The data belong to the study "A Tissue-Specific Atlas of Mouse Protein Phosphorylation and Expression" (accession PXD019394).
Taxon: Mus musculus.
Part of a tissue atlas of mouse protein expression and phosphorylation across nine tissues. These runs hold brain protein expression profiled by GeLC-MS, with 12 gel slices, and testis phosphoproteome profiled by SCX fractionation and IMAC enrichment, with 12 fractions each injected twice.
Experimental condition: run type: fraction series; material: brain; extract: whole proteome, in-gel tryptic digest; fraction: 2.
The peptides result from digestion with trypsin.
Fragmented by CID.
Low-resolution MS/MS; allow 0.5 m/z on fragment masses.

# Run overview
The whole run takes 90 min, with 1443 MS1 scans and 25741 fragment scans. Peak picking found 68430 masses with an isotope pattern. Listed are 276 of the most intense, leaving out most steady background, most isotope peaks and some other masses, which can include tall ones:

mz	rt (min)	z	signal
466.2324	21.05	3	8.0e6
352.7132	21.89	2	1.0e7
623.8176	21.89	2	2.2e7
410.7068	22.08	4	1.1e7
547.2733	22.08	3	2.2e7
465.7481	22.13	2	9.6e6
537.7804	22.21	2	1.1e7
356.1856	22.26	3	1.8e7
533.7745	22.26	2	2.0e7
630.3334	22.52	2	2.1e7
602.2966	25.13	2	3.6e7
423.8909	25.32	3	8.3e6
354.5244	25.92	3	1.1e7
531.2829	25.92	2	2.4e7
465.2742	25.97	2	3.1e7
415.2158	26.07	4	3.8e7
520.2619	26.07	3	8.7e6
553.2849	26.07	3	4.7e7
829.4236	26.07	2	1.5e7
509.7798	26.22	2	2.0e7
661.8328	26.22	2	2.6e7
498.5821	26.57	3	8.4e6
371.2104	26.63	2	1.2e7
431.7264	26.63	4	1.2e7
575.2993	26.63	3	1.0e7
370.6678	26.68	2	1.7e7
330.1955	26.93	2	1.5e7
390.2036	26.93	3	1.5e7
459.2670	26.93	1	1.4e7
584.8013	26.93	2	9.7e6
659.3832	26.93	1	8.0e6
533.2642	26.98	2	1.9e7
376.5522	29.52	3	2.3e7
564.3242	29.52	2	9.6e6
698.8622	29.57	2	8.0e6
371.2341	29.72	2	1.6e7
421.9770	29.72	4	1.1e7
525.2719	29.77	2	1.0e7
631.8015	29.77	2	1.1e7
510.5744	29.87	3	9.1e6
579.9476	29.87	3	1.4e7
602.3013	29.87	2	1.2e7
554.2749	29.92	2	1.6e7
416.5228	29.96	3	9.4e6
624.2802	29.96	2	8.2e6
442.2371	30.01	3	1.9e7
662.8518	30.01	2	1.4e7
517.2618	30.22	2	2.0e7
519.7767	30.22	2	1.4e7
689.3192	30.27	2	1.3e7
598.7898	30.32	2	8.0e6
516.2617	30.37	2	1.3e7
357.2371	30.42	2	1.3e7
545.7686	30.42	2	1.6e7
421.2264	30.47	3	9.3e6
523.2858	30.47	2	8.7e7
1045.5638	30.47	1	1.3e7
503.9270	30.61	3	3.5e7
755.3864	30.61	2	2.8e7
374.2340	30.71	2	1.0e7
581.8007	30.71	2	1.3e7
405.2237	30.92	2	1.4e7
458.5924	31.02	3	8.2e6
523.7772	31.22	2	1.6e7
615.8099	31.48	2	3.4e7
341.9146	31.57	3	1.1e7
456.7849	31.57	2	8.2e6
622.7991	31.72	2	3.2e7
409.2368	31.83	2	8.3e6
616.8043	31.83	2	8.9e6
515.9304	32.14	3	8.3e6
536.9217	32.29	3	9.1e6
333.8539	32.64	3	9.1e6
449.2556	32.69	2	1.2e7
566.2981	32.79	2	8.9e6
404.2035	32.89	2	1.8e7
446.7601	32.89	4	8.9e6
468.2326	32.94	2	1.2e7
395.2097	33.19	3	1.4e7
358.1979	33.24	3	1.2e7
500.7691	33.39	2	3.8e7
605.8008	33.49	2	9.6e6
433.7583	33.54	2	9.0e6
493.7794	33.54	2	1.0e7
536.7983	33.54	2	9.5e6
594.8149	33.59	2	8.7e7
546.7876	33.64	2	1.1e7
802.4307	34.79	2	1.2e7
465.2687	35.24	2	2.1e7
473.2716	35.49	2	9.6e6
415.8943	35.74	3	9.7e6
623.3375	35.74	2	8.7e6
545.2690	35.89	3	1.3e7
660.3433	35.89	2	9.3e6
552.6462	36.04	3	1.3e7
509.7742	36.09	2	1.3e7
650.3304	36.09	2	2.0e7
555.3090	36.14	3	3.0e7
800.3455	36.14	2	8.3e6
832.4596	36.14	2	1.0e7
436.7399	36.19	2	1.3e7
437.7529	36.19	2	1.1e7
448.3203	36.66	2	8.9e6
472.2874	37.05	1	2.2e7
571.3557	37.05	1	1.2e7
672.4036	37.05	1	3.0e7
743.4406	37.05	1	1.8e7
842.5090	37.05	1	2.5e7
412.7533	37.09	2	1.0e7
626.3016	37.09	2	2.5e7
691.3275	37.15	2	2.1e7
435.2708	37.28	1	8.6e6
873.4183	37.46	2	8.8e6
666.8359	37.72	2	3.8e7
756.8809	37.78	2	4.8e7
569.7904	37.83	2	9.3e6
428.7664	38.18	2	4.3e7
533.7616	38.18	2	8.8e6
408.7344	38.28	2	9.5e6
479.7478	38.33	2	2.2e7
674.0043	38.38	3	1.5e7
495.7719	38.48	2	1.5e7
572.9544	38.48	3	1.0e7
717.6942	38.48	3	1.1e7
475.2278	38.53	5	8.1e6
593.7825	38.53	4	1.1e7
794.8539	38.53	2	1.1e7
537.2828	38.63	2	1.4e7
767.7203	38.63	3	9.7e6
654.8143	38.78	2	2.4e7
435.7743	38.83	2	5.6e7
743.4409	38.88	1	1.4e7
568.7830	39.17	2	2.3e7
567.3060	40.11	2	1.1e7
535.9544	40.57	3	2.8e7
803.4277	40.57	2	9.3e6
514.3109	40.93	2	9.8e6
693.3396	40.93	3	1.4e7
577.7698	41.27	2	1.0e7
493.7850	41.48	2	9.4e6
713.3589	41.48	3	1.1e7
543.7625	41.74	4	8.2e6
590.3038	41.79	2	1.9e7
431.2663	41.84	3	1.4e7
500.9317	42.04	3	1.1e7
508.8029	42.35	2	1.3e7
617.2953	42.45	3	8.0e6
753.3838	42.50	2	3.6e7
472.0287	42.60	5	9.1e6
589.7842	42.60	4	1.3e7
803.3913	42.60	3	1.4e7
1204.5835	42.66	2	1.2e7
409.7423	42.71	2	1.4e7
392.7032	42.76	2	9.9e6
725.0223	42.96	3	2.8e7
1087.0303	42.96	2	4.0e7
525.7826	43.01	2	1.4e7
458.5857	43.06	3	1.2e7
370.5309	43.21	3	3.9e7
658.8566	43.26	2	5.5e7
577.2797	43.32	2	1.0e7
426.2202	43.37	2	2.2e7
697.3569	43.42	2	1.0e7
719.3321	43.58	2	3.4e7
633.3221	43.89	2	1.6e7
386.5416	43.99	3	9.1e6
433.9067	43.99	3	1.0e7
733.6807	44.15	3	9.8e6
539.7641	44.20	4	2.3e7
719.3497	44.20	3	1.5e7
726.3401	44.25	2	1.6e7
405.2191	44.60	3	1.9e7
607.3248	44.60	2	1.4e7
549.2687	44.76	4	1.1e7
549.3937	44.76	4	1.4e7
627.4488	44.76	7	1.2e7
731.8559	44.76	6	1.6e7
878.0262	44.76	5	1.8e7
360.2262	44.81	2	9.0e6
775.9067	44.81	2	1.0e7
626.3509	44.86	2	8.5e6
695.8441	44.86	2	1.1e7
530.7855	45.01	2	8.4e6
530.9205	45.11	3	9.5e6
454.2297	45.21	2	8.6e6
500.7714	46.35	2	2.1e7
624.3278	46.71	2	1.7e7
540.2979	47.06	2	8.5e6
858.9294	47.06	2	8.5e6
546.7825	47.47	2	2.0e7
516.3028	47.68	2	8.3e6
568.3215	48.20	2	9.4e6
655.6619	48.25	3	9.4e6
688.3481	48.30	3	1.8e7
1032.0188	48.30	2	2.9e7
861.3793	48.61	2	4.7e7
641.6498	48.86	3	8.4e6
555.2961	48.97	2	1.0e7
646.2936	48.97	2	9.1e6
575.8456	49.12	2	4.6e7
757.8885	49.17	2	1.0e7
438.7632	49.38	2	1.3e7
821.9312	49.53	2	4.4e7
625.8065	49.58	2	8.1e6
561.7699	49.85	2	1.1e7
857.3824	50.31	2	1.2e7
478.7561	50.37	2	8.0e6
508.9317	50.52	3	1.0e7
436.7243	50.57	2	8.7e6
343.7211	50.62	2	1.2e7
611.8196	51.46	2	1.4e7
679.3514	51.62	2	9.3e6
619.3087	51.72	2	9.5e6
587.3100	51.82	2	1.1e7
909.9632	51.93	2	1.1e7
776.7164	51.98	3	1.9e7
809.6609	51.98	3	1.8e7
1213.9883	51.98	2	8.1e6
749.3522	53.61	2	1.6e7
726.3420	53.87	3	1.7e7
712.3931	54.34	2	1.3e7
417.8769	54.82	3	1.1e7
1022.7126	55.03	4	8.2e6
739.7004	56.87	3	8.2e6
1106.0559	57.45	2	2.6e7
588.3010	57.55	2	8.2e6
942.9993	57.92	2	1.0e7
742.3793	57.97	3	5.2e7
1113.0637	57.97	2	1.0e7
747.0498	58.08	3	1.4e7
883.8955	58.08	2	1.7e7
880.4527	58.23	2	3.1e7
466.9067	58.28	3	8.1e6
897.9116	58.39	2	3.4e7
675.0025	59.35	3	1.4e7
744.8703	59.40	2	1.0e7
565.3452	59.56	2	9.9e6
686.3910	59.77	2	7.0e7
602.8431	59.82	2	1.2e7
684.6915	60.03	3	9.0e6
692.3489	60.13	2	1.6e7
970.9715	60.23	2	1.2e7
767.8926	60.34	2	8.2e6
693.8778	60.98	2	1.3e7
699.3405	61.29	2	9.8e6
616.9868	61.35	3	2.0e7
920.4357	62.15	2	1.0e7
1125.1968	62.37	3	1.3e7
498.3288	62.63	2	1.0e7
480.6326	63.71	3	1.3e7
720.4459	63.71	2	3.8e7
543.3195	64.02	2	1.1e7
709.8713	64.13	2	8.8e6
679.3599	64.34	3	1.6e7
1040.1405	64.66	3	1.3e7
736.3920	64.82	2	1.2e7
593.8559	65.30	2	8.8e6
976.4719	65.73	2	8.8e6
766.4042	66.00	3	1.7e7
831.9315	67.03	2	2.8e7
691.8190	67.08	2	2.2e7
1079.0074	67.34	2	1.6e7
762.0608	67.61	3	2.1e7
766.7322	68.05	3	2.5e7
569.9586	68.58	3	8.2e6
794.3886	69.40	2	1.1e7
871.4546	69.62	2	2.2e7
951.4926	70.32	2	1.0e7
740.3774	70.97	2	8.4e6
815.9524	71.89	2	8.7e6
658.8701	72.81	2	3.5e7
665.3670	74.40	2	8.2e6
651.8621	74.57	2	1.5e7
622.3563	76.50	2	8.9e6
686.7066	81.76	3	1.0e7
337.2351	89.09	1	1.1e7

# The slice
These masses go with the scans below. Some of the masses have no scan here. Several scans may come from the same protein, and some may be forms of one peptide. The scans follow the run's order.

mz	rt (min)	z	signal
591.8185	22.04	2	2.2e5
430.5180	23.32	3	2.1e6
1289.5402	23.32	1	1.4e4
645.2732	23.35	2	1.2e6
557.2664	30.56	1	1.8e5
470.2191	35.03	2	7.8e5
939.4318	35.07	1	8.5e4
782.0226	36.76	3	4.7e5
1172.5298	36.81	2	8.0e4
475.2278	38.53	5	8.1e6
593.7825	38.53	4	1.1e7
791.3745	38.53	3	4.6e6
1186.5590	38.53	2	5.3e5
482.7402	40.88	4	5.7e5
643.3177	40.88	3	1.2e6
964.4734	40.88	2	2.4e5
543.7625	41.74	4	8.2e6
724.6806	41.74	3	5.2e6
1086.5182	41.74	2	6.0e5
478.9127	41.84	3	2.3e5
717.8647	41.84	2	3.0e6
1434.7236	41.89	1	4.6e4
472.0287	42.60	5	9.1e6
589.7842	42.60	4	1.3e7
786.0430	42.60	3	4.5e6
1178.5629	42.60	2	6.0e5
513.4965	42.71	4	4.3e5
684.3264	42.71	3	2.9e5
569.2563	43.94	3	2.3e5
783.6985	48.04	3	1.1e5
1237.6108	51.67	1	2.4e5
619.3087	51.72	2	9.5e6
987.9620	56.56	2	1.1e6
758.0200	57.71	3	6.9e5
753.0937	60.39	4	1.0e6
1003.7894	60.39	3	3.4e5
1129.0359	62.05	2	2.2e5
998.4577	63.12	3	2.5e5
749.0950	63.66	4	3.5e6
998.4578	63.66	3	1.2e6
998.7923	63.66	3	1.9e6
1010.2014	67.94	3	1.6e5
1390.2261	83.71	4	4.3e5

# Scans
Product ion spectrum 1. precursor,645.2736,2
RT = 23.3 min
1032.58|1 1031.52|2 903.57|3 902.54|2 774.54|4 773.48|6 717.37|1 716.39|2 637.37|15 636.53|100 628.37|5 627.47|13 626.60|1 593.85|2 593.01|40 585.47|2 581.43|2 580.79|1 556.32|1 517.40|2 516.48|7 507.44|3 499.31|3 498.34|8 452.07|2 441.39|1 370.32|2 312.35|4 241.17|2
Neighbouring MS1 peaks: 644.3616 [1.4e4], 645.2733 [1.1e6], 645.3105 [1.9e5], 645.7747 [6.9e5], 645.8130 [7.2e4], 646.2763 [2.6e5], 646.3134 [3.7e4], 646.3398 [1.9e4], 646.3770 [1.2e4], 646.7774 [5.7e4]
Possible sequences: {"EEEEGAFGEHR": "very strong"}
Fragment annotation: {"y2": 312.35, "y3": 441.39, "y4": 498.34, "y7": 773.48, "y8": 902.54, "y8(2+)": 452.07, "y9(2+)": 516.48, "y5-H2O": 627.47, "y9-H2O(2+)": 507.44, "b2-H2O": 241.17, "b5-H2O": 556.32, "prec-H2O(2+)": 636.53, "y7 13C": 774.54}

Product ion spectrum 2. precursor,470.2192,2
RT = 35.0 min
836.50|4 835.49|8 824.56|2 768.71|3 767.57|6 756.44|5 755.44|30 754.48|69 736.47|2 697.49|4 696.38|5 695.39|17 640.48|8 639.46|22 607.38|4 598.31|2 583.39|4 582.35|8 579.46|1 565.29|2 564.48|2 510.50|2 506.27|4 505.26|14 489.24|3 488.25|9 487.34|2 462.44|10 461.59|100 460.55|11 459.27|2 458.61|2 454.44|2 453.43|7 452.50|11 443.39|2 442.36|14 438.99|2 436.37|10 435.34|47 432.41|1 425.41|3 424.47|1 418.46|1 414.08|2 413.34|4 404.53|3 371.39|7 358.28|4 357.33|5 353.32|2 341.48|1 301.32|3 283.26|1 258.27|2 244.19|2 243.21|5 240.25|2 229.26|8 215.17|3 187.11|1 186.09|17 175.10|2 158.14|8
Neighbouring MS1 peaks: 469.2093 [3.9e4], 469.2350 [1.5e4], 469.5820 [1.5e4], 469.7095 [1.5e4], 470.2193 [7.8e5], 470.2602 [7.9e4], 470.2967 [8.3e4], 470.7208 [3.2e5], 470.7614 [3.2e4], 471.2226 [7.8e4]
Possible sequences: {"NAN[Deamidated]GFPYR": "very strong"}
Fragment annotation: {"y3": 435.34, "y4": 582.35, "y5": 639.46, "y6": 754.48, "y7(2+)": 413.34, "b2": 186.09, "b3": 301.32, "b5": 505.26, "b5-H2O": 487.34, "b5-NH3": 488.25, "a2 or y1-NH3": 158.14, "prec-H2O(2+)": 461.59, "y3 13C": 436.37, "b5-NH3 13C": 489.24, "b5 13C": 506.27, "y5 13C": 640.48, "y6 13C": 755.44}

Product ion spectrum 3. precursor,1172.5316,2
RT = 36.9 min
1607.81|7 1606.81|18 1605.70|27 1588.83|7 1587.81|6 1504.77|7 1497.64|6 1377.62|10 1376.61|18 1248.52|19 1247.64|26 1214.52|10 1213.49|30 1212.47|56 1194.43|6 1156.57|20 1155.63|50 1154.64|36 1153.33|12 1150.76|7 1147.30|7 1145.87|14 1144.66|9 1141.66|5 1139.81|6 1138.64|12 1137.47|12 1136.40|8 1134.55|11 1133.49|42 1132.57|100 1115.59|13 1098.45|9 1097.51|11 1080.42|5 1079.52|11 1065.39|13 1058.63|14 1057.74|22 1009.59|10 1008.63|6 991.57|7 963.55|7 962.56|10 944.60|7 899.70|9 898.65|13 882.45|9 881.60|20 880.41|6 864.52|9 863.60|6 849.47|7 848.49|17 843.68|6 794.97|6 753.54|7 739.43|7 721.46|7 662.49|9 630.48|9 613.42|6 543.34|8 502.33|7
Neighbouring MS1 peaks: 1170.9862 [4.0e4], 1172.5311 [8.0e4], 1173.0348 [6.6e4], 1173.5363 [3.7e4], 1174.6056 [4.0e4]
Possible sequences: {"SQGTYSDTKEN[Deamidated]GINGELTSADR": "strong"}
Fragment annotation: {"y6": 662.49, "y8": 848.49, "y9": 962.56, "y11": 1132.57, "y12": 1247.64, "y13": 1376.61, "y14": 1504.77, "y15": 1605.70, "b7": 739.43, "b10": 1097.51, "b11": 1212.47, "y11-NH3": 1115.59, "y15-H2O": 1587.81, "y15-NH3": 1588.83, "b10-H2O": 1079.52, "b11-H2O": 1194.43, "y8 13C": 849.47, "y9 13C": 963.55, "b10 13C": 1098.45, "y11 13C": 1133.49, "b11 13C": 1213.49, "y12 13C": 1248.52, "y13 13C": 1377.62, "y15 13C": 1606.81}

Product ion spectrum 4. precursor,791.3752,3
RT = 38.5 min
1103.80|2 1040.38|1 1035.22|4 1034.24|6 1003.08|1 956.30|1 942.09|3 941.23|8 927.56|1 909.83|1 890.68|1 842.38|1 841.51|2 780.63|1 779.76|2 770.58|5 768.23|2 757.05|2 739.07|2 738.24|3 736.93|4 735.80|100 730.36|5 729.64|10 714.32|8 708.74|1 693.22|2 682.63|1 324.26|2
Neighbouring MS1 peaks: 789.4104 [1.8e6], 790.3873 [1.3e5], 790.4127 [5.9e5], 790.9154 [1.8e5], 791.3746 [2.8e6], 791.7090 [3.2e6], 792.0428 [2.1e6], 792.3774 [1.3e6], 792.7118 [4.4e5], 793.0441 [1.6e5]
Possible sequences: {"APHWTSASLTEAAAHPHSPEM[Oxidation]K": "strong"}
Fragment annotation: {"y18(2+)": 941.23, "y19(2+)": 1034.24, "y20(3+)": 735.80, "y20-H2O(3+)": 729.64}

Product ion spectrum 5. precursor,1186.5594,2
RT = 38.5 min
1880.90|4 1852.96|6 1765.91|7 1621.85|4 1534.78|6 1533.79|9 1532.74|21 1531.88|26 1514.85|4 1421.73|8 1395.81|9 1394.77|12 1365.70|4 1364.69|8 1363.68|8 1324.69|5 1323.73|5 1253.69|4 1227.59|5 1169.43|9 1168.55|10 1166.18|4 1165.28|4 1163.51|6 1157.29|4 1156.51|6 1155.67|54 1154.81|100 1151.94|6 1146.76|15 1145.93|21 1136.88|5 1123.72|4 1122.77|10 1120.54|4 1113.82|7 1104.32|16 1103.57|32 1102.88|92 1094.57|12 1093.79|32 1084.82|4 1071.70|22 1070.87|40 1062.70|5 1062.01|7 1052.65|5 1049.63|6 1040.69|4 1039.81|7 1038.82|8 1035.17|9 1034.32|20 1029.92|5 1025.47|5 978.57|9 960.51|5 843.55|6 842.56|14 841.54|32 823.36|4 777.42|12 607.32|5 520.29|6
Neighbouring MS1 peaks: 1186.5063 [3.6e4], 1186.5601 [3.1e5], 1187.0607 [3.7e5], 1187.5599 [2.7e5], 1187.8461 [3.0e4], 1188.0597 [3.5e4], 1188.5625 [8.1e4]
Possible sequences: {"APHWTSASLTEAAAHPHSPEM[Oxidation]K": "very strong"}
Fragment annotation: {"y4": 520.29, "y5": 607.32, "y7": 841.54, "y8": 978.57, "y9": 1049.63, "y10": 1120.54, "y13": 1421.73, "y15": 1621.85, "y18": 1880.90, "y19(2+)": 1034.32, "y20(2+)": 1102.88, "b10": 1052.65, "b13": 1323.73, "b14": 1394.77, "b15": 1531.88, "b17": 1765.91, "b18": 1852.96, "y7-H2O": 823.36, "y8-H2O": 960.51, "y10-NH3": 1103.57, "y20-H2O(2+)": 1093.79, "b11-H2O": 1163.51, "y7 13C": 842.56, "b13 13C": 1324.69, "b14 13C": 1395.81, "b15 13C": 1532.74}

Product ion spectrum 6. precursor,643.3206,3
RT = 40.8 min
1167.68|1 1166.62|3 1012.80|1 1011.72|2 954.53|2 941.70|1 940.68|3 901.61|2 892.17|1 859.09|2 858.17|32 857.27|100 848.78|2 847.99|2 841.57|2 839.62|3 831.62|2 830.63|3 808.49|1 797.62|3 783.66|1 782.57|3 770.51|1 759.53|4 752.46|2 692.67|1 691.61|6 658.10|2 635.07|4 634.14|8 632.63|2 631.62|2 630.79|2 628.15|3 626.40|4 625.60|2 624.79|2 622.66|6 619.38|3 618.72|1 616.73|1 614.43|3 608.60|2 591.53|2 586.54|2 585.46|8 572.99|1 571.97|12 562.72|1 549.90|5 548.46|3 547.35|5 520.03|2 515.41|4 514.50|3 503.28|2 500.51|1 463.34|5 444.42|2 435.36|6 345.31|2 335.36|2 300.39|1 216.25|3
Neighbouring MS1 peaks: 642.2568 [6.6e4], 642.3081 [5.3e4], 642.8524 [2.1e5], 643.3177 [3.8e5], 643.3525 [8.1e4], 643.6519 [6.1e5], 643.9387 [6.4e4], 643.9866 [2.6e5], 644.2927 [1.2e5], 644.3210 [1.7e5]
Possible sequences: {"SKPGEDFEHAALVPDTSK": "very strong"}
Fragment annotation: {"y5": 547.35, "y7": 759.53, "y8": 830.63, "y10(2+)": 520.03, "y12(2+)": 658.10, "y16(2+)": 857.27, "y16(3+)": 571.97, "b6": 614.43, "b10(2+)": 549.90, "b11(2+)": 585.46, "b13(2+)": 691.61, "b15(2+)": 797.62, "y8 13C": 831.62}

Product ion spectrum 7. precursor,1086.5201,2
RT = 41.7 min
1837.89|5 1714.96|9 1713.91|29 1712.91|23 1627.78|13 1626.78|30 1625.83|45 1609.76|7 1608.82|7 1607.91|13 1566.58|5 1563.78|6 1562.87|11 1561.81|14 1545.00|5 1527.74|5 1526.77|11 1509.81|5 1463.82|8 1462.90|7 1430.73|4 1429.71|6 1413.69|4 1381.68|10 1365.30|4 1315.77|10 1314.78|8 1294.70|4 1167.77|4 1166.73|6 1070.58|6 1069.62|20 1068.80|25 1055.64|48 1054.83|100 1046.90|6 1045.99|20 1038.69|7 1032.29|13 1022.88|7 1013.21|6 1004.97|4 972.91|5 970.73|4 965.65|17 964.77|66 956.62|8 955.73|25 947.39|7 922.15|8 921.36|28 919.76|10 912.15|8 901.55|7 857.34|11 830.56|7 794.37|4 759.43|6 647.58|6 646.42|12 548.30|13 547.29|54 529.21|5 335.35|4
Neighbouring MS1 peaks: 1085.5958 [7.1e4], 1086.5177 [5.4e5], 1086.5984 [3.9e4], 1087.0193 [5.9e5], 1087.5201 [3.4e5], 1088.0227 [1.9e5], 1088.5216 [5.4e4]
Compared with scan 6, this peptide measures about 244.09 Da heavier. Shared peaks include scan 6's y5, y7, y8 and y16(2+). Moved by the same mass, divided by the ion's charge: that scan's b15(2+) to 919.76 (b17(2+) here).
Possible sequences: {"M[Oxidation]PSKPGEDFEHAALVPDTSK": "very strong"}
Fragment annotation: {"y3": 335.35, "y5": 547.29, "y6": 646.42, "y7": 759.43, "y8": 830.56, "y9": 901.55, "y10": 1038.69, "y12": 1314.78, "y13": 1429.71, "y16": 1712.91, "y16(2+)": 857.34, "y17(2+)": 921.36, "y18(2+)": 964.77, "y19(2+)": 1013.21, "b13": 1413.69, "b14": 1526.77, "b15": 1625.83, "b17": 1837.89, "b17(2+)": 919.76, "y17-H2O(2+)": 912.15, "y18-H2O(2+)": 955.73, "b14-NH3": 1509.81, "b15-H2O": 1607.91, "y5 13C": 548.30, "y6 13C": 647.58, "y13 13C": 1430.73, "b14 13C": 1527.74, "b15 13C": 1626.78, "y16 13C": 1713.91}

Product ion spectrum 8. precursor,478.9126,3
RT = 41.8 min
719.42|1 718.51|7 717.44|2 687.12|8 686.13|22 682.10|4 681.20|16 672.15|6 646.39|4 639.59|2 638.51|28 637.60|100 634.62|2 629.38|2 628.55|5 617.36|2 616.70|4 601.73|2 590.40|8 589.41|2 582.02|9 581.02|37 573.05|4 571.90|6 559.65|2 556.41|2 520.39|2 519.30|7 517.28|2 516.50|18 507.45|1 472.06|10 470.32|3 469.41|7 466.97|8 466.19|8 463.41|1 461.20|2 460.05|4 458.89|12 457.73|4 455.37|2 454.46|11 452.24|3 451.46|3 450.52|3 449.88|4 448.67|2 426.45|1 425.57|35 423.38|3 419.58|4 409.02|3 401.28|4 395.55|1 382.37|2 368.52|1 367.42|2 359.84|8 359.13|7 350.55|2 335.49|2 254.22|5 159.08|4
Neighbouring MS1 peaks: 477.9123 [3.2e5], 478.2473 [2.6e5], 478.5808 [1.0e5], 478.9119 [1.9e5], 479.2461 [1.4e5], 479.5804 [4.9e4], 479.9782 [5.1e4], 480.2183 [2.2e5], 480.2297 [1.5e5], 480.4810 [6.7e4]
Possible sequences: {"TTASGDLAQAPGAFK": "strong"}
Fragment annotation: {"y5": 519.30, "y6": 590.40, "y7": 718.51, "y12(2+)": 581.02, "b7": 646.39, "b8": 717.44, "b10(2+)": 458.89, "y5 13C": 520.39, "y7 13C": 719.42}

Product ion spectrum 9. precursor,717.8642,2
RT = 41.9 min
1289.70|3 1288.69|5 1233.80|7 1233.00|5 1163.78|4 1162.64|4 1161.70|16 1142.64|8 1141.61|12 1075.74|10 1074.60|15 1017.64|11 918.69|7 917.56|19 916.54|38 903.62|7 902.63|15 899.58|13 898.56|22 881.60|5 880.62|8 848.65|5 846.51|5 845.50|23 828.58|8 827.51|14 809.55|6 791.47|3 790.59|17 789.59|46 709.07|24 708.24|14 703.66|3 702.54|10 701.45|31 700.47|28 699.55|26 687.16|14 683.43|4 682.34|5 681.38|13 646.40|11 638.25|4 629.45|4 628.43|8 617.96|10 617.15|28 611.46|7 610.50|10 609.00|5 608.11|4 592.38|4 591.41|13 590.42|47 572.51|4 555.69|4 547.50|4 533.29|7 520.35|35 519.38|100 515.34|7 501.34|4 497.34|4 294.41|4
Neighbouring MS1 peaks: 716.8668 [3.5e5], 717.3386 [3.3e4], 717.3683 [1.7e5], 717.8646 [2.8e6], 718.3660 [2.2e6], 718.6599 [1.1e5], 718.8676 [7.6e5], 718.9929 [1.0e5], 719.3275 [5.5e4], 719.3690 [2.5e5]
Same neutral mass as scan 8, in a different charge state and at about the same time. Shared peaks include that scan's b7, y5 and y6.
Possible sequences: {"TTASGDLAQAPGAFK": "very strong"}
Fragment annotation: {"y2": 294.41, "y5": 519.38, "y6": 590.42, "y8": 789.59, "y9": 902.63, "y10": 1017.64, "y11": 1074.60, "y12": 1161.70, "y13(2+)": 617.15, "b6": 533.29, "b7": 646.40, "b9": 845.50, "b10": 916.54, "b13": 1141.61, "b14": 1288.69, "y5-H2O": 501.34, "y7-NH3": 701.45, "b6-H2O": 515.34, "b7-H2O": 628.43, "b9-H2O": 827.51, "b10-H2O": 898.56, "prec-H2O(2+)": 709.07, "y5 13C": 520.35, "y6 13C": 591.41, "b7-H2O 13C": 629.45, "y7-NH3 13C": 702.54, "y8 13C": 790.59, "b9 13C": 846.51, "b10-H2O 13C": 899.58, "y9 13C": 903.62, "b10 13C": 917.56, "y11 13C": 1075.74, "b13 13C": 1142.64, "y12 13C": 1162.64, "b14 13C": 1289.70}

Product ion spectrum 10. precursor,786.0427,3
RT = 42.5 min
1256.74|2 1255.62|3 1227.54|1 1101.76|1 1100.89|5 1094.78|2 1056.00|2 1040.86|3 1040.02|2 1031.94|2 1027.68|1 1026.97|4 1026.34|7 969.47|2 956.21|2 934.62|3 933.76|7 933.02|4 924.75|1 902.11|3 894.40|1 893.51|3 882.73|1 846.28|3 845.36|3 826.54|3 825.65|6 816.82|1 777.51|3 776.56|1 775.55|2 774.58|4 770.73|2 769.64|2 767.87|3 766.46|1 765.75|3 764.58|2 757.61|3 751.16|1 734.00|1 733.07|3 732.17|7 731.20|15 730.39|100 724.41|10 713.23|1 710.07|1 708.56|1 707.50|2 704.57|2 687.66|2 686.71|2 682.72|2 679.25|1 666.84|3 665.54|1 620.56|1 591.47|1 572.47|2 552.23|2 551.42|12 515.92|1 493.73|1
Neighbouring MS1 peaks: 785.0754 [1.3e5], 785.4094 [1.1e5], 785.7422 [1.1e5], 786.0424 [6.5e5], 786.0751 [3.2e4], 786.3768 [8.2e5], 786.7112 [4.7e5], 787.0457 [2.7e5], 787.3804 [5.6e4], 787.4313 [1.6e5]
Possible sequences: {"APHWTSASLTEAAAHPHSPEMK": "strong"}
Fragment annotation: {"y18(2+)": 933.02, "y20(2+)": 1094.78, "y20(3+)": 730.39, "y20-H2O(3+) or y20-NH3(3+)": 724.41}

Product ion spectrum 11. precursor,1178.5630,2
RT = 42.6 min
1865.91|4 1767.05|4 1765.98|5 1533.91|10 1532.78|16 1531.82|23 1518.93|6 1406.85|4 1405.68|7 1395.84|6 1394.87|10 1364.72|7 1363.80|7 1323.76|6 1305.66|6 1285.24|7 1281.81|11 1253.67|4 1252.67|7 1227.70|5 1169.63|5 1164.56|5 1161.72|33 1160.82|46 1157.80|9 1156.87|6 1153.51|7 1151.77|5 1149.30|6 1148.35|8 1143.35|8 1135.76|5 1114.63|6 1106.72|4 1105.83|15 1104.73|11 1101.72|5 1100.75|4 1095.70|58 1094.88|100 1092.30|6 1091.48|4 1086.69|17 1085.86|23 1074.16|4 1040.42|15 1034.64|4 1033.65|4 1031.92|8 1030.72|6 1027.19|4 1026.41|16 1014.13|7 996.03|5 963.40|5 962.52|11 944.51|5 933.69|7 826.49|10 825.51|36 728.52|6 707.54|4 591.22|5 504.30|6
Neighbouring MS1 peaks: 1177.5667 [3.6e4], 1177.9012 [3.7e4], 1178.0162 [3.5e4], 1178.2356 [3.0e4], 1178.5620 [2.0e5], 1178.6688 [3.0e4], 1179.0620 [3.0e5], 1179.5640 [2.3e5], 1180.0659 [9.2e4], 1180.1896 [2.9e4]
Compared with scan 5, this peptide measures about 15.99 Da lighter. Recurring here: that scan's b13, b14, b15 and b17. Moved by the same mass: that scan's y4 to 504.30, y7 to 825.51, y8 to 962.52, y9 to 1033.65, y10 to 1104.73.
Possible sequences: {"APHWTSASLTEAAAHPHSPEMK": "very strong"}
Fragment annotation: {"y4": 504.30, "y6": 728.52, "y7": 825.51, "y8": 962.52, "y9": 1033.65, "y10": 1104.73, "y13": 1405.68, "y14": 1518.93, "y19(2+)": 1026.41, "y20(2+)": 1094.88, "y21(2+)": 1143.35, "b12": 1252.67, "b13": 1323.76, "b14": 1394.87, "b15": 1531.82, "b17": 1765.98, "b20(2+)": 1040.42, "b21(2+)": 1105.83, "y8-H2O": 944.51, "y20-H2O(2+)": 1085.86, "b9-H2O": 933.69, "b10-H2O": 1034.64, "b13-H2O": 1305.66, "prec-H2O(2+)": 1169.63, "y7 13C": 826.49, "y8 13C": 963.40, "b12 13C": 1253.67, "b14 13C": 1395.84, "y13 13C": 1406.85, "b15 13C": 1532.78, "b17 13C": 1767.05}

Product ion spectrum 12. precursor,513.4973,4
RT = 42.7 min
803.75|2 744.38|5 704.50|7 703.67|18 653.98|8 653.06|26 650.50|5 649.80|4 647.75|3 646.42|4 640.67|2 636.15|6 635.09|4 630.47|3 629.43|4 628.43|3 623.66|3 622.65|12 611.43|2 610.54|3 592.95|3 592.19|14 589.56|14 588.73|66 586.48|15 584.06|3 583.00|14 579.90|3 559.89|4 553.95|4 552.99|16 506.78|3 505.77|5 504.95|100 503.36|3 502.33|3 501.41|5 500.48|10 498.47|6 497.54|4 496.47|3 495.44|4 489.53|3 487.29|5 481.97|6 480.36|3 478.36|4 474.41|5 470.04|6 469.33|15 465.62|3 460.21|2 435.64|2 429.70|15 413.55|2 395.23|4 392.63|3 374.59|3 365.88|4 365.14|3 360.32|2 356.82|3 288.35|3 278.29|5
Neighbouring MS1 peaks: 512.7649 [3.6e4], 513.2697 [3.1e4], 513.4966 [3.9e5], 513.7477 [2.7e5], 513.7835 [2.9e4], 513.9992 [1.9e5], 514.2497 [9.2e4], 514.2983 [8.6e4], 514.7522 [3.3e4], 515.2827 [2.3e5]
Possible sequences: {"WTSASLTEAAAHPHSPEMK": "very strong"}
Fragment annotation: {"y2": 278.29, "y10(2+)": 552.99, "y12(2+)": 653.06, "y13(2+)": 703.67, "y13(3+)": 469.33, "y18(3+)": 622.65, "b6": 646.42, "b17(3+)": 592.19, "y11(2+) or y17(3+)": 588.73}

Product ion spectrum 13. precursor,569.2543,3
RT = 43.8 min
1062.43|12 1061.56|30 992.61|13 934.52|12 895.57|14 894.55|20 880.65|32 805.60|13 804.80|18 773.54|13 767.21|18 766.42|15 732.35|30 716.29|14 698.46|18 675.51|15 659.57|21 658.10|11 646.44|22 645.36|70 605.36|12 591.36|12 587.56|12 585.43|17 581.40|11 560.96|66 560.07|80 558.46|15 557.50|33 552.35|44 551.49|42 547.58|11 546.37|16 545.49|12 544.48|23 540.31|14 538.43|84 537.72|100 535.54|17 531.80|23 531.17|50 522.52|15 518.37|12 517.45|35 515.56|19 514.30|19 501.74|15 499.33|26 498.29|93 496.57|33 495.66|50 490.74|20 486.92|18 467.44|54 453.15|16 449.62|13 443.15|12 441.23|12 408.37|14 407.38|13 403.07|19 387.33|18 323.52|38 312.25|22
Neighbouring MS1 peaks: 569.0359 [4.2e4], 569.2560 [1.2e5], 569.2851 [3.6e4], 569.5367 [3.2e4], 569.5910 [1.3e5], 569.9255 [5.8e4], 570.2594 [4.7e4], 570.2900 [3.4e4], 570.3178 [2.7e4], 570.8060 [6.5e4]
Against scan 1, this peptide measures about 416.21 Da heavier. Recurring here: that scan's y2, y3, y4 and y7.
Possible sequences: {"PYREEEEGAFGEHR": "very strong"}
Fragment annotation: {"y2": 312.25, "y3": 441.23, "y4": 498.29, "y5": 645.36, "y6": 716.29, "y7": 773.54, "y7(2+)": 387.33, "b4": 546.37, "b5": 675.51, "b7(2+)": 467.44, "b8(2+)": 495.66, "b9": 1061.56, "b9(2+)": 531.17, "b13(2+)": 766.42, "b8-H2O(2+)": 486.92, "y4 13C": 499.33, "y5 13C": 646.44, "b9 13C": 1062.43}

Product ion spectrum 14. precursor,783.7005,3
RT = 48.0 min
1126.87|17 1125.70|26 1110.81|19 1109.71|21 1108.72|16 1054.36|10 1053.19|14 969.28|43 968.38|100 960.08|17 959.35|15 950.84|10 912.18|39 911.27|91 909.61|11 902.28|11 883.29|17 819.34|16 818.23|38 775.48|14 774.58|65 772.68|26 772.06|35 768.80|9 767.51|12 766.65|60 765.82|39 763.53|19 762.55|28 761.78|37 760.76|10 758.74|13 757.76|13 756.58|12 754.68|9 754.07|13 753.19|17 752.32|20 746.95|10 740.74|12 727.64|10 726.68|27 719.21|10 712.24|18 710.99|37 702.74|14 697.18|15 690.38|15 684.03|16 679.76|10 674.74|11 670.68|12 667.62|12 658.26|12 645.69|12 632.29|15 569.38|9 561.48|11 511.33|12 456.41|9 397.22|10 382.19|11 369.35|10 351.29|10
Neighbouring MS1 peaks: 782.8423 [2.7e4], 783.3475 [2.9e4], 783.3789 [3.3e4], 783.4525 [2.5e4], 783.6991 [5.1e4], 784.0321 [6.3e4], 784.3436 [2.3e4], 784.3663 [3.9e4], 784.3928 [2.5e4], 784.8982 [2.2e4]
Possible sequences: {"EN[Deamidated]GINGELTSADRETAEEVSAR": "weak", "ENGIN[Deamidated]GELTSADRETAEEVSAR": "weak"}
Localization is not certain.
Fragment annotation, taking the likeliest candidate: {"y5": 561.48, "y6": 690.38, "y12(2+)": 667.62, "y13(2+)": 710.99, "y14(2+)": 761.78, "y15(2+)": 818.23, "y17(2+)": 911.27, "y18(2+)": 968.38, "y20(2+)": 1053.19, "b13(2+)": 679.76, "b4-H2O": 397.22}

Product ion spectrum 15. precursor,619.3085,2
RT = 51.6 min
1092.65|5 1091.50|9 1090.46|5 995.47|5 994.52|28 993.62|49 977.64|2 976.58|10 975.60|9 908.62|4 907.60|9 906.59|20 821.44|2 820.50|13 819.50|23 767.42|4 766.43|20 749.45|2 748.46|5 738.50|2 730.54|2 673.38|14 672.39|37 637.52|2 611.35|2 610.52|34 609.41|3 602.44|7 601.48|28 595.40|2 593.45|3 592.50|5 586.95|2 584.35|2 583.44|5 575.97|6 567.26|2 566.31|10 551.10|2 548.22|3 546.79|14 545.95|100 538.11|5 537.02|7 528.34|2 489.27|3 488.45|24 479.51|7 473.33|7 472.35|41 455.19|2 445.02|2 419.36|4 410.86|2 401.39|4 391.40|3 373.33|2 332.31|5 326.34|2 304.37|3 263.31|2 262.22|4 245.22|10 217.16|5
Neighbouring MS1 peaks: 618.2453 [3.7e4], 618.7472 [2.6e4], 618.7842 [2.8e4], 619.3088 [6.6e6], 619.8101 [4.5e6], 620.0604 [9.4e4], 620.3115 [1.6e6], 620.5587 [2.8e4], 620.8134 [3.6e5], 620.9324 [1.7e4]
Possible sequences: {"FPSSFAEPLDK": "very strong"}
Fragment annotation: {"y2": 262.22, "y4": 472.35, "y5": 601.48, "y6": 672.39, "y7": 819.50, "y8": 906.59, "y9": 993.62, "y10(2+)": 545.95, "b2": 245.22, "b3": 332.31, "b4": 419.36, "b5": 566.31, "b7": 766.43, "b9": 976.58, "b10": 1091.50, "y5-H2O": 583.44, "y9-H2O": 975.60, "y9-H2O(2+)": 488.45, "b7-H2O": 748.46, "a2": 217.16, "a3": 304.37, "a4": 391.40, "a6": 609.41, "a7": 738.50, "prec-H2O(2+)": 610.52, "y4 13C": 473.33, "b5 13C": 567.26, "y5 13C": 602.44, "y6 13C": 673.38, "b7 13C": 767.42, "y7 13C": 820.50, "y8 13C": 907.60, "b9 13C": 977.64, "y9 13C": 994.52, "b10 13C": 1092.65}

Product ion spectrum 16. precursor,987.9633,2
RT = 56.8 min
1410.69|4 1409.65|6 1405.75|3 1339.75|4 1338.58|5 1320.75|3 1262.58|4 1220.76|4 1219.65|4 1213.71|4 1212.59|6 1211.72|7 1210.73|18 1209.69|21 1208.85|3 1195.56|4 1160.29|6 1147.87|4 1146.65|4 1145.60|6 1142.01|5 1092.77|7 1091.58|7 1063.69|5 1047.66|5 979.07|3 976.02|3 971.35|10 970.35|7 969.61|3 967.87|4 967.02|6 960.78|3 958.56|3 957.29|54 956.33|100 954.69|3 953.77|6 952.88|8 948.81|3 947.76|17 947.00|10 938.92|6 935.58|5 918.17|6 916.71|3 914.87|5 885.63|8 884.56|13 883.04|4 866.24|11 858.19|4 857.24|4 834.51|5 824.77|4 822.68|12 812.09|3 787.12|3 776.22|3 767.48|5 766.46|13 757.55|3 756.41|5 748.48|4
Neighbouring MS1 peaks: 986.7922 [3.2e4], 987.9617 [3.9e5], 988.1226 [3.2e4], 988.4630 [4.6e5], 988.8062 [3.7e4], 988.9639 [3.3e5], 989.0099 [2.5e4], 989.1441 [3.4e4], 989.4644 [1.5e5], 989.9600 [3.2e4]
Compared with scan 15, the neutral mass is about 737.31 Da heavier. The peaks in common include that scan's b7 and b10. Moved by the same mass: scan 15's y4 to 1209.69 (y10 here).
Possible sequences: {"FPSSFAEPLDKGEM[Oxidation]EFK": "very strong"}
Fragment annotation: {"y6": 756.41, "y7": 884.56, "y10": 1209.69, "y14(2+)": 822.68, "y15(2+)": 866.24, "b7": 766.46, "b10": 1091.58, "b11": 1219.65, "b13": 1405.75, "y11-H2O": 1320.75, "b7-H2O": 748.48, "b9-H2O": 958.56, "y6 13C": 757.55, "b7 13C": 767.48, "y7 13C": 885.63, "y10 13C": 1210.73, "b11 13C": 1220.76}

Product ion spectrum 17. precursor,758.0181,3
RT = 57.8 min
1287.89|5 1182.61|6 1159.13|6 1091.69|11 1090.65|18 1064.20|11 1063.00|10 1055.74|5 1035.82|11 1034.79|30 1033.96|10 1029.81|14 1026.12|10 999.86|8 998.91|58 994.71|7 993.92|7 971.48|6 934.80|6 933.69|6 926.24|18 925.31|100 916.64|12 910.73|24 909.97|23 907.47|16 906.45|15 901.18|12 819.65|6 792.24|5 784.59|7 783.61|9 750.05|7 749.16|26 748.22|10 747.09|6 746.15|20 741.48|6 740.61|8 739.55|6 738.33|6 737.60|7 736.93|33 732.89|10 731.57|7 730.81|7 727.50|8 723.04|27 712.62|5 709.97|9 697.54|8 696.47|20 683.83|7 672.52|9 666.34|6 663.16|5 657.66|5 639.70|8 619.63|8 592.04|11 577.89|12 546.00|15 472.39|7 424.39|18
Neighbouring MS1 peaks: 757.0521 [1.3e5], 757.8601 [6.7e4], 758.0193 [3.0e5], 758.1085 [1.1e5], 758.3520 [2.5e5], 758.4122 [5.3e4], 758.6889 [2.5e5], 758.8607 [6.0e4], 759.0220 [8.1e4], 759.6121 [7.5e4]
Against scan 15, this peptide measures about 1034.43 Da heavier. Shared peaks include that scan's y4, y6, y7, y8 and y10(2+).
Possible sequences: {"M[Oxidation]EFPEQEKFPSSFAEPLDK": "very strong"}
Fragment annotation: {"y4": 472.39, "y6": 672.52, "y7": 819.65, "y8": 906.45, "y10": 1090.65, "y10(2+)": 546.00, "y11(2+)": 619.63, "y13(2+)": 748.22, "y16(2+)": 925.31, "y17(2+)": 998.91, "y18(2+)": 1063.00, "b3": 424.39, "b7": 907.47, "b9": 1182.61, "b9(2+)": 592.04, "b12(2+)": 727.50, "b15(2+)": 901.18, "y10 13C": 1091.69}

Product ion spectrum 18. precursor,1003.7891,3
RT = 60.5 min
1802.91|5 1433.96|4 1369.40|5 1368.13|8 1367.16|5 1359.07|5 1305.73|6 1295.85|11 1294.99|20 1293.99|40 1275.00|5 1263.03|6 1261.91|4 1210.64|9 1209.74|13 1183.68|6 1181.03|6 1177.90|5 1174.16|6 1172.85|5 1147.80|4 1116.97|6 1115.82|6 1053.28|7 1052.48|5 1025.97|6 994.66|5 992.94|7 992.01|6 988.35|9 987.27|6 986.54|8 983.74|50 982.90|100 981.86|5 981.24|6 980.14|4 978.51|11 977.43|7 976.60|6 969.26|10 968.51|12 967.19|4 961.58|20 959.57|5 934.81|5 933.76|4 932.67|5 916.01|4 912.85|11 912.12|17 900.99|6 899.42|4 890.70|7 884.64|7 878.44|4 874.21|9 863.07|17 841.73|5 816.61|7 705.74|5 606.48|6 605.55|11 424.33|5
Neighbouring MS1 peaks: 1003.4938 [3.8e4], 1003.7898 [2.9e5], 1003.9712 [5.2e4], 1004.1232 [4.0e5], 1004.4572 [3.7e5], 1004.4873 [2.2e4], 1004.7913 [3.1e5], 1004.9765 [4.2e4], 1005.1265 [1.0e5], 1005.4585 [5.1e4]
Against scan 17, the neutral mass is about 737.31 Da heavier. Recurring here: scan 17's b3 and b15(2+). Shifted by that mass, divided by the ion's charge: that scan's y4 to 1209.74 (y10 here), y11(2+) to 988.35 (y17(2+) here), y17(2+) to 1367.16 (y23(2+) here).
Possible sequences: {"M[Oxidation]EFPEQEKFPSSFAEPLDKGEM[Oxidation]EFK": "strong"}
Fragment annotation: {"y10": 1209.74, "y10(2+)": 605.55, "y17(2+)": 988.35, "y23(2+)": 1367.16, "y23(3+)": 912.12, "b3": 424.33, "b15(2+)": 900.99, "y22(3+) or b22(3+)": 863.07, "b22(2+) or y22(2+)": 1293.99, "y10 13C": 1210.64}

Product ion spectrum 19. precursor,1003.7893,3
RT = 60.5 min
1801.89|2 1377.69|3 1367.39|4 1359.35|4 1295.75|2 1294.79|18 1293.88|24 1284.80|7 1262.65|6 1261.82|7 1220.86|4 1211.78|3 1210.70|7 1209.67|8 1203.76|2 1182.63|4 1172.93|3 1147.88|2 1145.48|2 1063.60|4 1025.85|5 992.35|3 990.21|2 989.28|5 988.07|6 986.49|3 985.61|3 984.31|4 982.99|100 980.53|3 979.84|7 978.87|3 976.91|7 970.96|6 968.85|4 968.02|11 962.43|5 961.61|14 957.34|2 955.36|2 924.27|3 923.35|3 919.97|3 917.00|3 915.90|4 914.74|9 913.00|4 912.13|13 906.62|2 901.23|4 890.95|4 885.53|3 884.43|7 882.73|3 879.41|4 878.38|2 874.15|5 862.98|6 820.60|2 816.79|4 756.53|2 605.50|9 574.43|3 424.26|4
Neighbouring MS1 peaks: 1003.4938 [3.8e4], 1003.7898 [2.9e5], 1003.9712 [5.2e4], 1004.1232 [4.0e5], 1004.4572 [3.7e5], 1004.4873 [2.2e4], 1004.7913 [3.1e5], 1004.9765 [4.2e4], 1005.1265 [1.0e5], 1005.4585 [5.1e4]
Same precursor as scan 18 and at about the same time. Recurring here: scan 18's b3, y10, y10(2+), y17(2+), y23(2+) and y23(3+).
Possible sequences: {"M[Oxidation]EFPEQEKFPSSFAEPLDKGEM[Oxidation]EFK": "strong"}
Fragment annotation: {"y7": 884.43, "y10": 1209.67, "y10(2+)": 605.50, "y16(2+)": 914.74, "y17(2+)": 988.07, "y23(2+)": 1367.39, "y23(3+)": 912.13, "b3": 424.26, "b9": 1182.63, "b18(2+)": 1063.60, "y22(2+) or b22(2+)": 1293.88, "y7 13C": 885.53, "y10 13C": 1210.70}

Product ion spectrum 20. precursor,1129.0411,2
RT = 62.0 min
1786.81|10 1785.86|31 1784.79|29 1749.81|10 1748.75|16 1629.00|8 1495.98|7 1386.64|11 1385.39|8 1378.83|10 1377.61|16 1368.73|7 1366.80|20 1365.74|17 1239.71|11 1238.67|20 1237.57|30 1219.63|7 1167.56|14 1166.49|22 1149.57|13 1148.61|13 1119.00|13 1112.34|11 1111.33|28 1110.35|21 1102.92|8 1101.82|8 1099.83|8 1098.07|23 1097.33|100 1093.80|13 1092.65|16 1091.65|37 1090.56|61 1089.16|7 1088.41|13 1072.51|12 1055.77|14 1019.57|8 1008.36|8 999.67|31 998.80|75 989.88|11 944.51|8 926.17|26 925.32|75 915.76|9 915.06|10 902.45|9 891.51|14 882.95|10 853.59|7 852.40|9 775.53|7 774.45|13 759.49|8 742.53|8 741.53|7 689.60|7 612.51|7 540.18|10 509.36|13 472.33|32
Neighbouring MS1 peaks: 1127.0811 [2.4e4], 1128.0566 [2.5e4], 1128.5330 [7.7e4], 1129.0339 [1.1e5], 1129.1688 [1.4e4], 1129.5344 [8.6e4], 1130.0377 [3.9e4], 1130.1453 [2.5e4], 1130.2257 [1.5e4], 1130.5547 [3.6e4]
Possible sequences: {"MEFPEQEKFPSSFAEPLDK picked at isotope +1": "strong"}
Fragment annotation: {"y4": 472.33, "y10": 1090.56, "y11": 1237.57, "y12": 1365.74, "y16(2+)": 925.32, "y17(2+)": 998.80, "b7": 891.51, "b8": 1019.57, "b9": 1166.49, "b15": 1784.79, "y10-H2O": 1072.51, "y11-H2O": 1219.63, "b9-H2O": 1148.61, "y10 13C": 1091.65, "b9 13C": 1167.56, "y11 13C": 1238.67, "b15 13C": 1785.86}

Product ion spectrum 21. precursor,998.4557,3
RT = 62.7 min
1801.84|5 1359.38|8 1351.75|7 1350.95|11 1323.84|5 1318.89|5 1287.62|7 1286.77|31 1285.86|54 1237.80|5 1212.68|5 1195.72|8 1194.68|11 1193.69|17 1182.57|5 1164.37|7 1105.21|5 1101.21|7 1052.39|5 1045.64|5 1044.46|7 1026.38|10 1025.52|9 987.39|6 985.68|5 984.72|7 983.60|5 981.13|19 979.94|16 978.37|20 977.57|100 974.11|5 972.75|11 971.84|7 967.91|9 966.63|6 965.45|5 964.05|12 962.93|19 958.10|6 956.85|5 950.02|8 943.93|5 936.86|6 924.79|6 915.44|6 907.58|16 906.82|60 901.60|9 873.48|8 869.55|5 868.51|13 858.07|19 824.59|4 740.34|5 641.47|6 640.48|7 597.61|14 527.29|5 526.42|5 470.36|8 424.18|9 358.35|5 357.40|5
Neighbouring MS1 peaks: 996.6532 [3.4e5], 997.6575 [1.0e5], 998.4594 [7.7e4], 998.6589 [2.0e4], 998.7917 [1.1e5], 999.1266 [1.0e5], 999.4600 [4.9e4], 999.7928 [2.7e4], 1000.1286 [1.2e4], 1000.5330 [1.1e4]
Relative to scan 18, the neutral mass is about 16.00 Da lighter. The peaks in common include that scan's b3. Moved by the same mass, divided by the ion's charge: scan 18's y10 to 1193.69, y10(2+) to 597.61, y17(2+) to 979.94, y23(2+) to 1359.38.
Possible sequences: {"M[Oxidation]EFPEQEKFPSSFAEPLDKGEMEFK": "very strong"}
Fragment annotation: {"y6": 740.34, "y7": 868.51, "y8": 983.60, "y10": 1193.69, "y10(2+)": 597.61, "y17(2+)": 979.94, "y22(2+)": 1285.86, "y23(2+)": 1359.38, "b3": 424.18, "b9": 1182.57, "b10(2+)": 640.48, "y8-H2O": 965.45, "y8-NH3": 966.63, "y15(2+) or b22(3+)": 858.07, "y16(2+) or y23(3+)": 906.82, "y7 13C": 869.55, "y10 13C": 1194.68}

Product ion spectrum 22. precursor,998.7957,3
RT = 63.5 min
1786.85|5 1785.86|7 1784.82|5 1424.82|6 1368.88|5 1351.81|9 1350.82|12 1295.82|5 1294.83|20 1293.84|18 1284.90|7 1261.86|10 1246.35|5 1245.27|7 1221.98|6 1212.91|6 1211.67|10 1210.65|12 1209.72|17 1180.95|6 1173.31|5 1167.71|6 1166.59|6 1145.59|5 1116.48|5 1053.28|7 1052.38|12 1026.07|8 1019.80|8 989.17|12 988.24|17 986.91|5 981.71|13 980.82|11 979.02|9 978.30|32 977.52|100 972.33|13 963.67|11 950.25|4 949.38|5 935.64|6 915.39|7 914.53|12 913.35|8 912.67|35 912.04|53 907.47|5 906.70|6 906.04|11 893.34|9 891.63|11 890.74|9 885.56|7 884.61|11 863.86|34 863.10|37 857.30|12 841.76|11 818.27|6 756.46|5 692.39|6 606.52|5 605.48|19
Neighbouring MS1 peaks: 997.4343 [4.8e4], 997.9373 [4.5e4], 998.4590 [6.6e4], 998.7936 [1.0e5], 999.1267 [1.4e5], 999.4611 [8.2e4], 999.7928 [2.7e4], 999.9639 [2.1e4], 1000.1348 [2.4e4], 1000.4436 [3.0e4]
Possible sequences: {"MEFPEQEKFPSSFAEPLDKGEM[Oxidation]EFK picked at isotope +1": "strong"}
Fragment annotation: {"y6": 756.46, "y7": 884.61, "y10": 1209.72, "y10(2+)": 605.48, "y16(2+)": 914.53, "y17(2+)": 988.24, "y18(2+)": 1052.38, "y20(2+)": 1180.95, "y21(2+)": 1245.27, "y22(2+)": 1293.84, "y22(3+)": 863.10, "y23(3+)": 912.04, "b7": 891.63, "b8": 1019.80, "b9": 1166.59, "b15": 1784.82, "b15(2+)": 893.34, "y8-H2O": 981.71, "y17-H2O(2+)": 979.02, "y22-H2O(2+)": 1284.90, "b11 or b23(2+)": 1350.82, "y7 13C": 885.56, "y10 13C": 1210.65, "b15 13C": 1785.86}

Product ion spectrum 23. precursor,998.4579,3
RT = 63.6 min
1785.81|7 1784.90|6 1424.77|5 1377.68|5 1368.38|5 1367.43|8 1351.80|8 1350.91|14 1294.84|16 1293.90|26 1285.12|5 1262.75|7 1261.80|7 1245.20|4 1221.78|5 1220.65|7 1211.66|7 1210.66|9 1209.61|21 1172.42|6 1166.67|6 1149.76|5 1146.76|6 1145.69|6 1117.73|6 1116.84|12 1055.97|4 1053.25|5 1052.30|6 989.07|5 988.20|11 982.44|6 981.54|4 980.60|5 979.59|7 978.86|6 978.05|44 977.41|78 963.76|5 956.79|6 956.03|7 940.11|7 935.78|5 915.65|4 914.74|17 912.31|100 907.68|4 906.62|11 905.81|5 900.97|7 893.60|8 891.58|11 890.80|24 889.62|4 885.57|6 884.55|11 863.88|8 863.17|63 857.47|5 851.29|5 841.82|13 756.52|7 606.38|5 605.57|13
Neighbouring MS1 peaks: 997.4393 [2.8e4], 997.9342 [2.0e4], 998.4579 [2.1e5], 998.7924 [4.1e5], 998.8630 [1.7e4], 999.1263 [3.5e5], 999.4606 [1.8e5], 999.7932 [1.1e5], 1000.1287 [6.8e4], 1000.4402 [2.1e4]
Relative to scan 18, this peptide measures about 15.99 Da lighter. The peaks in common include that scan's y10, y10(2+), y17(2+) and y23(2+).
Possible sequences: {"MEFPEQEKFPSSFAEPLDKGEM[Oxidation]EFK": "strong"}
Fragment annotation: {"y6": 756.52, "y7": 884.55, "y10": 1209.61, "y10(2+)": 605.57, "y16(2+)": 914.74, "y17(2+)": 988.20, "y18(2+)": 1052.30, "y19(2+)": 1116.84, "y21(2+)": 1245.20, "y22(2+)": 1293.90, "y22(3+)": 863.17, "y23(2+)": 1367.43, "b9": 1166.67, "b15": 1784.90, "b23(2+) or b11": 1350.91, "y7 13C": 885.57, "y10 13C": 1210.66, "b15 13C": 1785.81}

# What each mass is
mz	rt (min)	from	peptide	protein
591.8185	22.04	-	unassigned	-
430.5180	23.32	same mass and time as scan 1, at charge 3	EEEEGAFGEHR	Map2
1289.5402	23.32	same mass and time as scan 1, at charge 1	EEEEGAFGEHR	Map2
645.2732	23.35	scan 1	EEEEGAFGEHR	Map2
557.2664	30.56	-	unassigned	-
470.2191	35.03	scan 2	NAN[Deamidated]GFPYR	Map2
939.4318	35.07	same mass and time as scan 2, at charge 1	NAN[Deamidated]GFPYR	Map2
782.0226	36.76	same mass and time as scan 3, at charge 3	SQGTYSDTKEN[Deamidated]GINGELTSADR	Map2
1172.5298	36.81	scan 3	SQGTYSDTKEN[Deamidated]GINGELTSADR	Map2
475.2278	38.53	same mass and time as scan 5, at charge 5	APHWTSASLTEAAAHPHSPEM[Oxidation]K	Map2
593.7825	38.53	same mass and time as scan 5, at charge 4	APHWTSASLTEAAAHPHSPEM[Oxidation]K	Map2
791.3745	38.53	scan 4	APHWTSASLTEAAAHPHSPEM[Oxidation]K	Map2
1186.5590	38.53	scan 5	APHWTSASLTEAAAHPHSPEM[Oxidation]K	Map2
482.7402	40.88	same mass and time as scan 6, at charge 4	SKPGEDFEHAALVPDTSK	Map2
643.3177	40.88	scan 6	SKPGEDFEHAALVPDTSK	Map2
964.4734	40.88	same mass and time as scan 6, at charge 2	SKPGEDFEHAALVPDTSK	Map2
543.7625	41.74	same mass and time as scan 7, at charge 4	M[Oxidation]PSKPGEDFEHAALVPDTSK	Map2
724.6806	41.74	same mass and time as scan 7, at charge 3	M[Oxidation]PSKPGEDFEHAALVPDTSK	Map2
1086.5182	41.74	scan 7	M[Oxidation]PSKPGEDFEHAALVPDTSK	Map2
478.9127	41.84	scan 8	TTASGDLAQAPGAFK	a variant or close relative of Map2
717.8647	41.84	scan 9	TTASGDLAQAPGAFK	a variant or close relative of Map2
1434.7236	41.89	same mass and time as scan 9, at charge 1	TTASGDLAQAPGAFK	a variant or close relative of Map2
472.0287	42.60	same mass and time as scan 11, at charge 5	APHWTSASLTEAAAHPHSPEMK	Map2
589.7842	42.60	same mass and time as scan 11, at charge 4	APHWTSASLTEAAAHPHSPEMK	Map2
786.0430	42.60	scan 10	APHWTSASLTEAAAHPHSPEMK	Map2
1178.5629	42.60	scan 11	APHWTSASLTEAAAHPHSPEMK	Map2
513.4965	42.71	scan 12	WTSASLTEAAAHPHSPEMK	Map2
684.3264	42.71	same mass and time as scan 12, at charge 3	WTSASLTEAAAHPHSPEMK	Map2
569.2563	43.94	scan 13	PYREEEEGAFGEHR	Map2
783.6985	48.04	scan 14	EN[Deamidated]GINGELTSADRETAEEVSAR (only a guess)	Map2, if the peptide is right
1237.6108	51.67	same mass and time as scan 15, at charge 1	FPSSFAEPLDK	Map2
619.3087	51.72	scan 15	FPSSFAEPLDK	Map2
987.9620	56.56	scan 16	FPSSFAEPLDKGEM[Oxidation]EFK	Map2
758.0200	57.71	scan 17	M[Oxidation]EFPEQEKFPSSFAEPLDK	Map2
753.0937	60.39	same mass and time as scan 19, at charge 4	M[Oxidation]EFPEQEKFPSSFAEPLDKGEM[Oxidation]EFK	Map2
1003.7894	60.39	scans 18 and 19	M[Oxidation]EFPEQEKFPSSFAEPLDKGEM[Oxidation]EFK	Map2
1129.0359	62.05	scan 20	MEFPEQEKFPSSFAEPLDK picked at isotope +1	Map2
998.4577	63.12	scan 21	M[Oxidation]EFPEQEKFPSSFAEPLDKGEMEFK	Map2
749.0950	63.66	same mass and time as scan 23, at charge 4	MEFPEQEKFPSSFAEPLDKGEM[Oxidation]EFK	Map2
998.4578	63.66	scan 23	MEFPEQEKFPSSFAEPLDKGEM[Oxidation]EFK	Map2
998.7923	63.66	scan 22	MEFPEQEKFPSSFAEPLDKGEM[Oxidation]EFK picked at isotope +1	Map2
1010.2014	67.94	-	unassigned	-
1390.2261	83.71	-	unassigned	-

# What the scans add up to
- Scans 1, 2, 3, 4, 5, 6, 7, 8, 9, 10, 11, 12, 13, 15, 16, 17, 18, 19, 20, 21, 22 and 23: 13 peptides of Microtubule-associated protein 2 (Map2, P20357) or of its close relatives. Scan 14 may belong here too.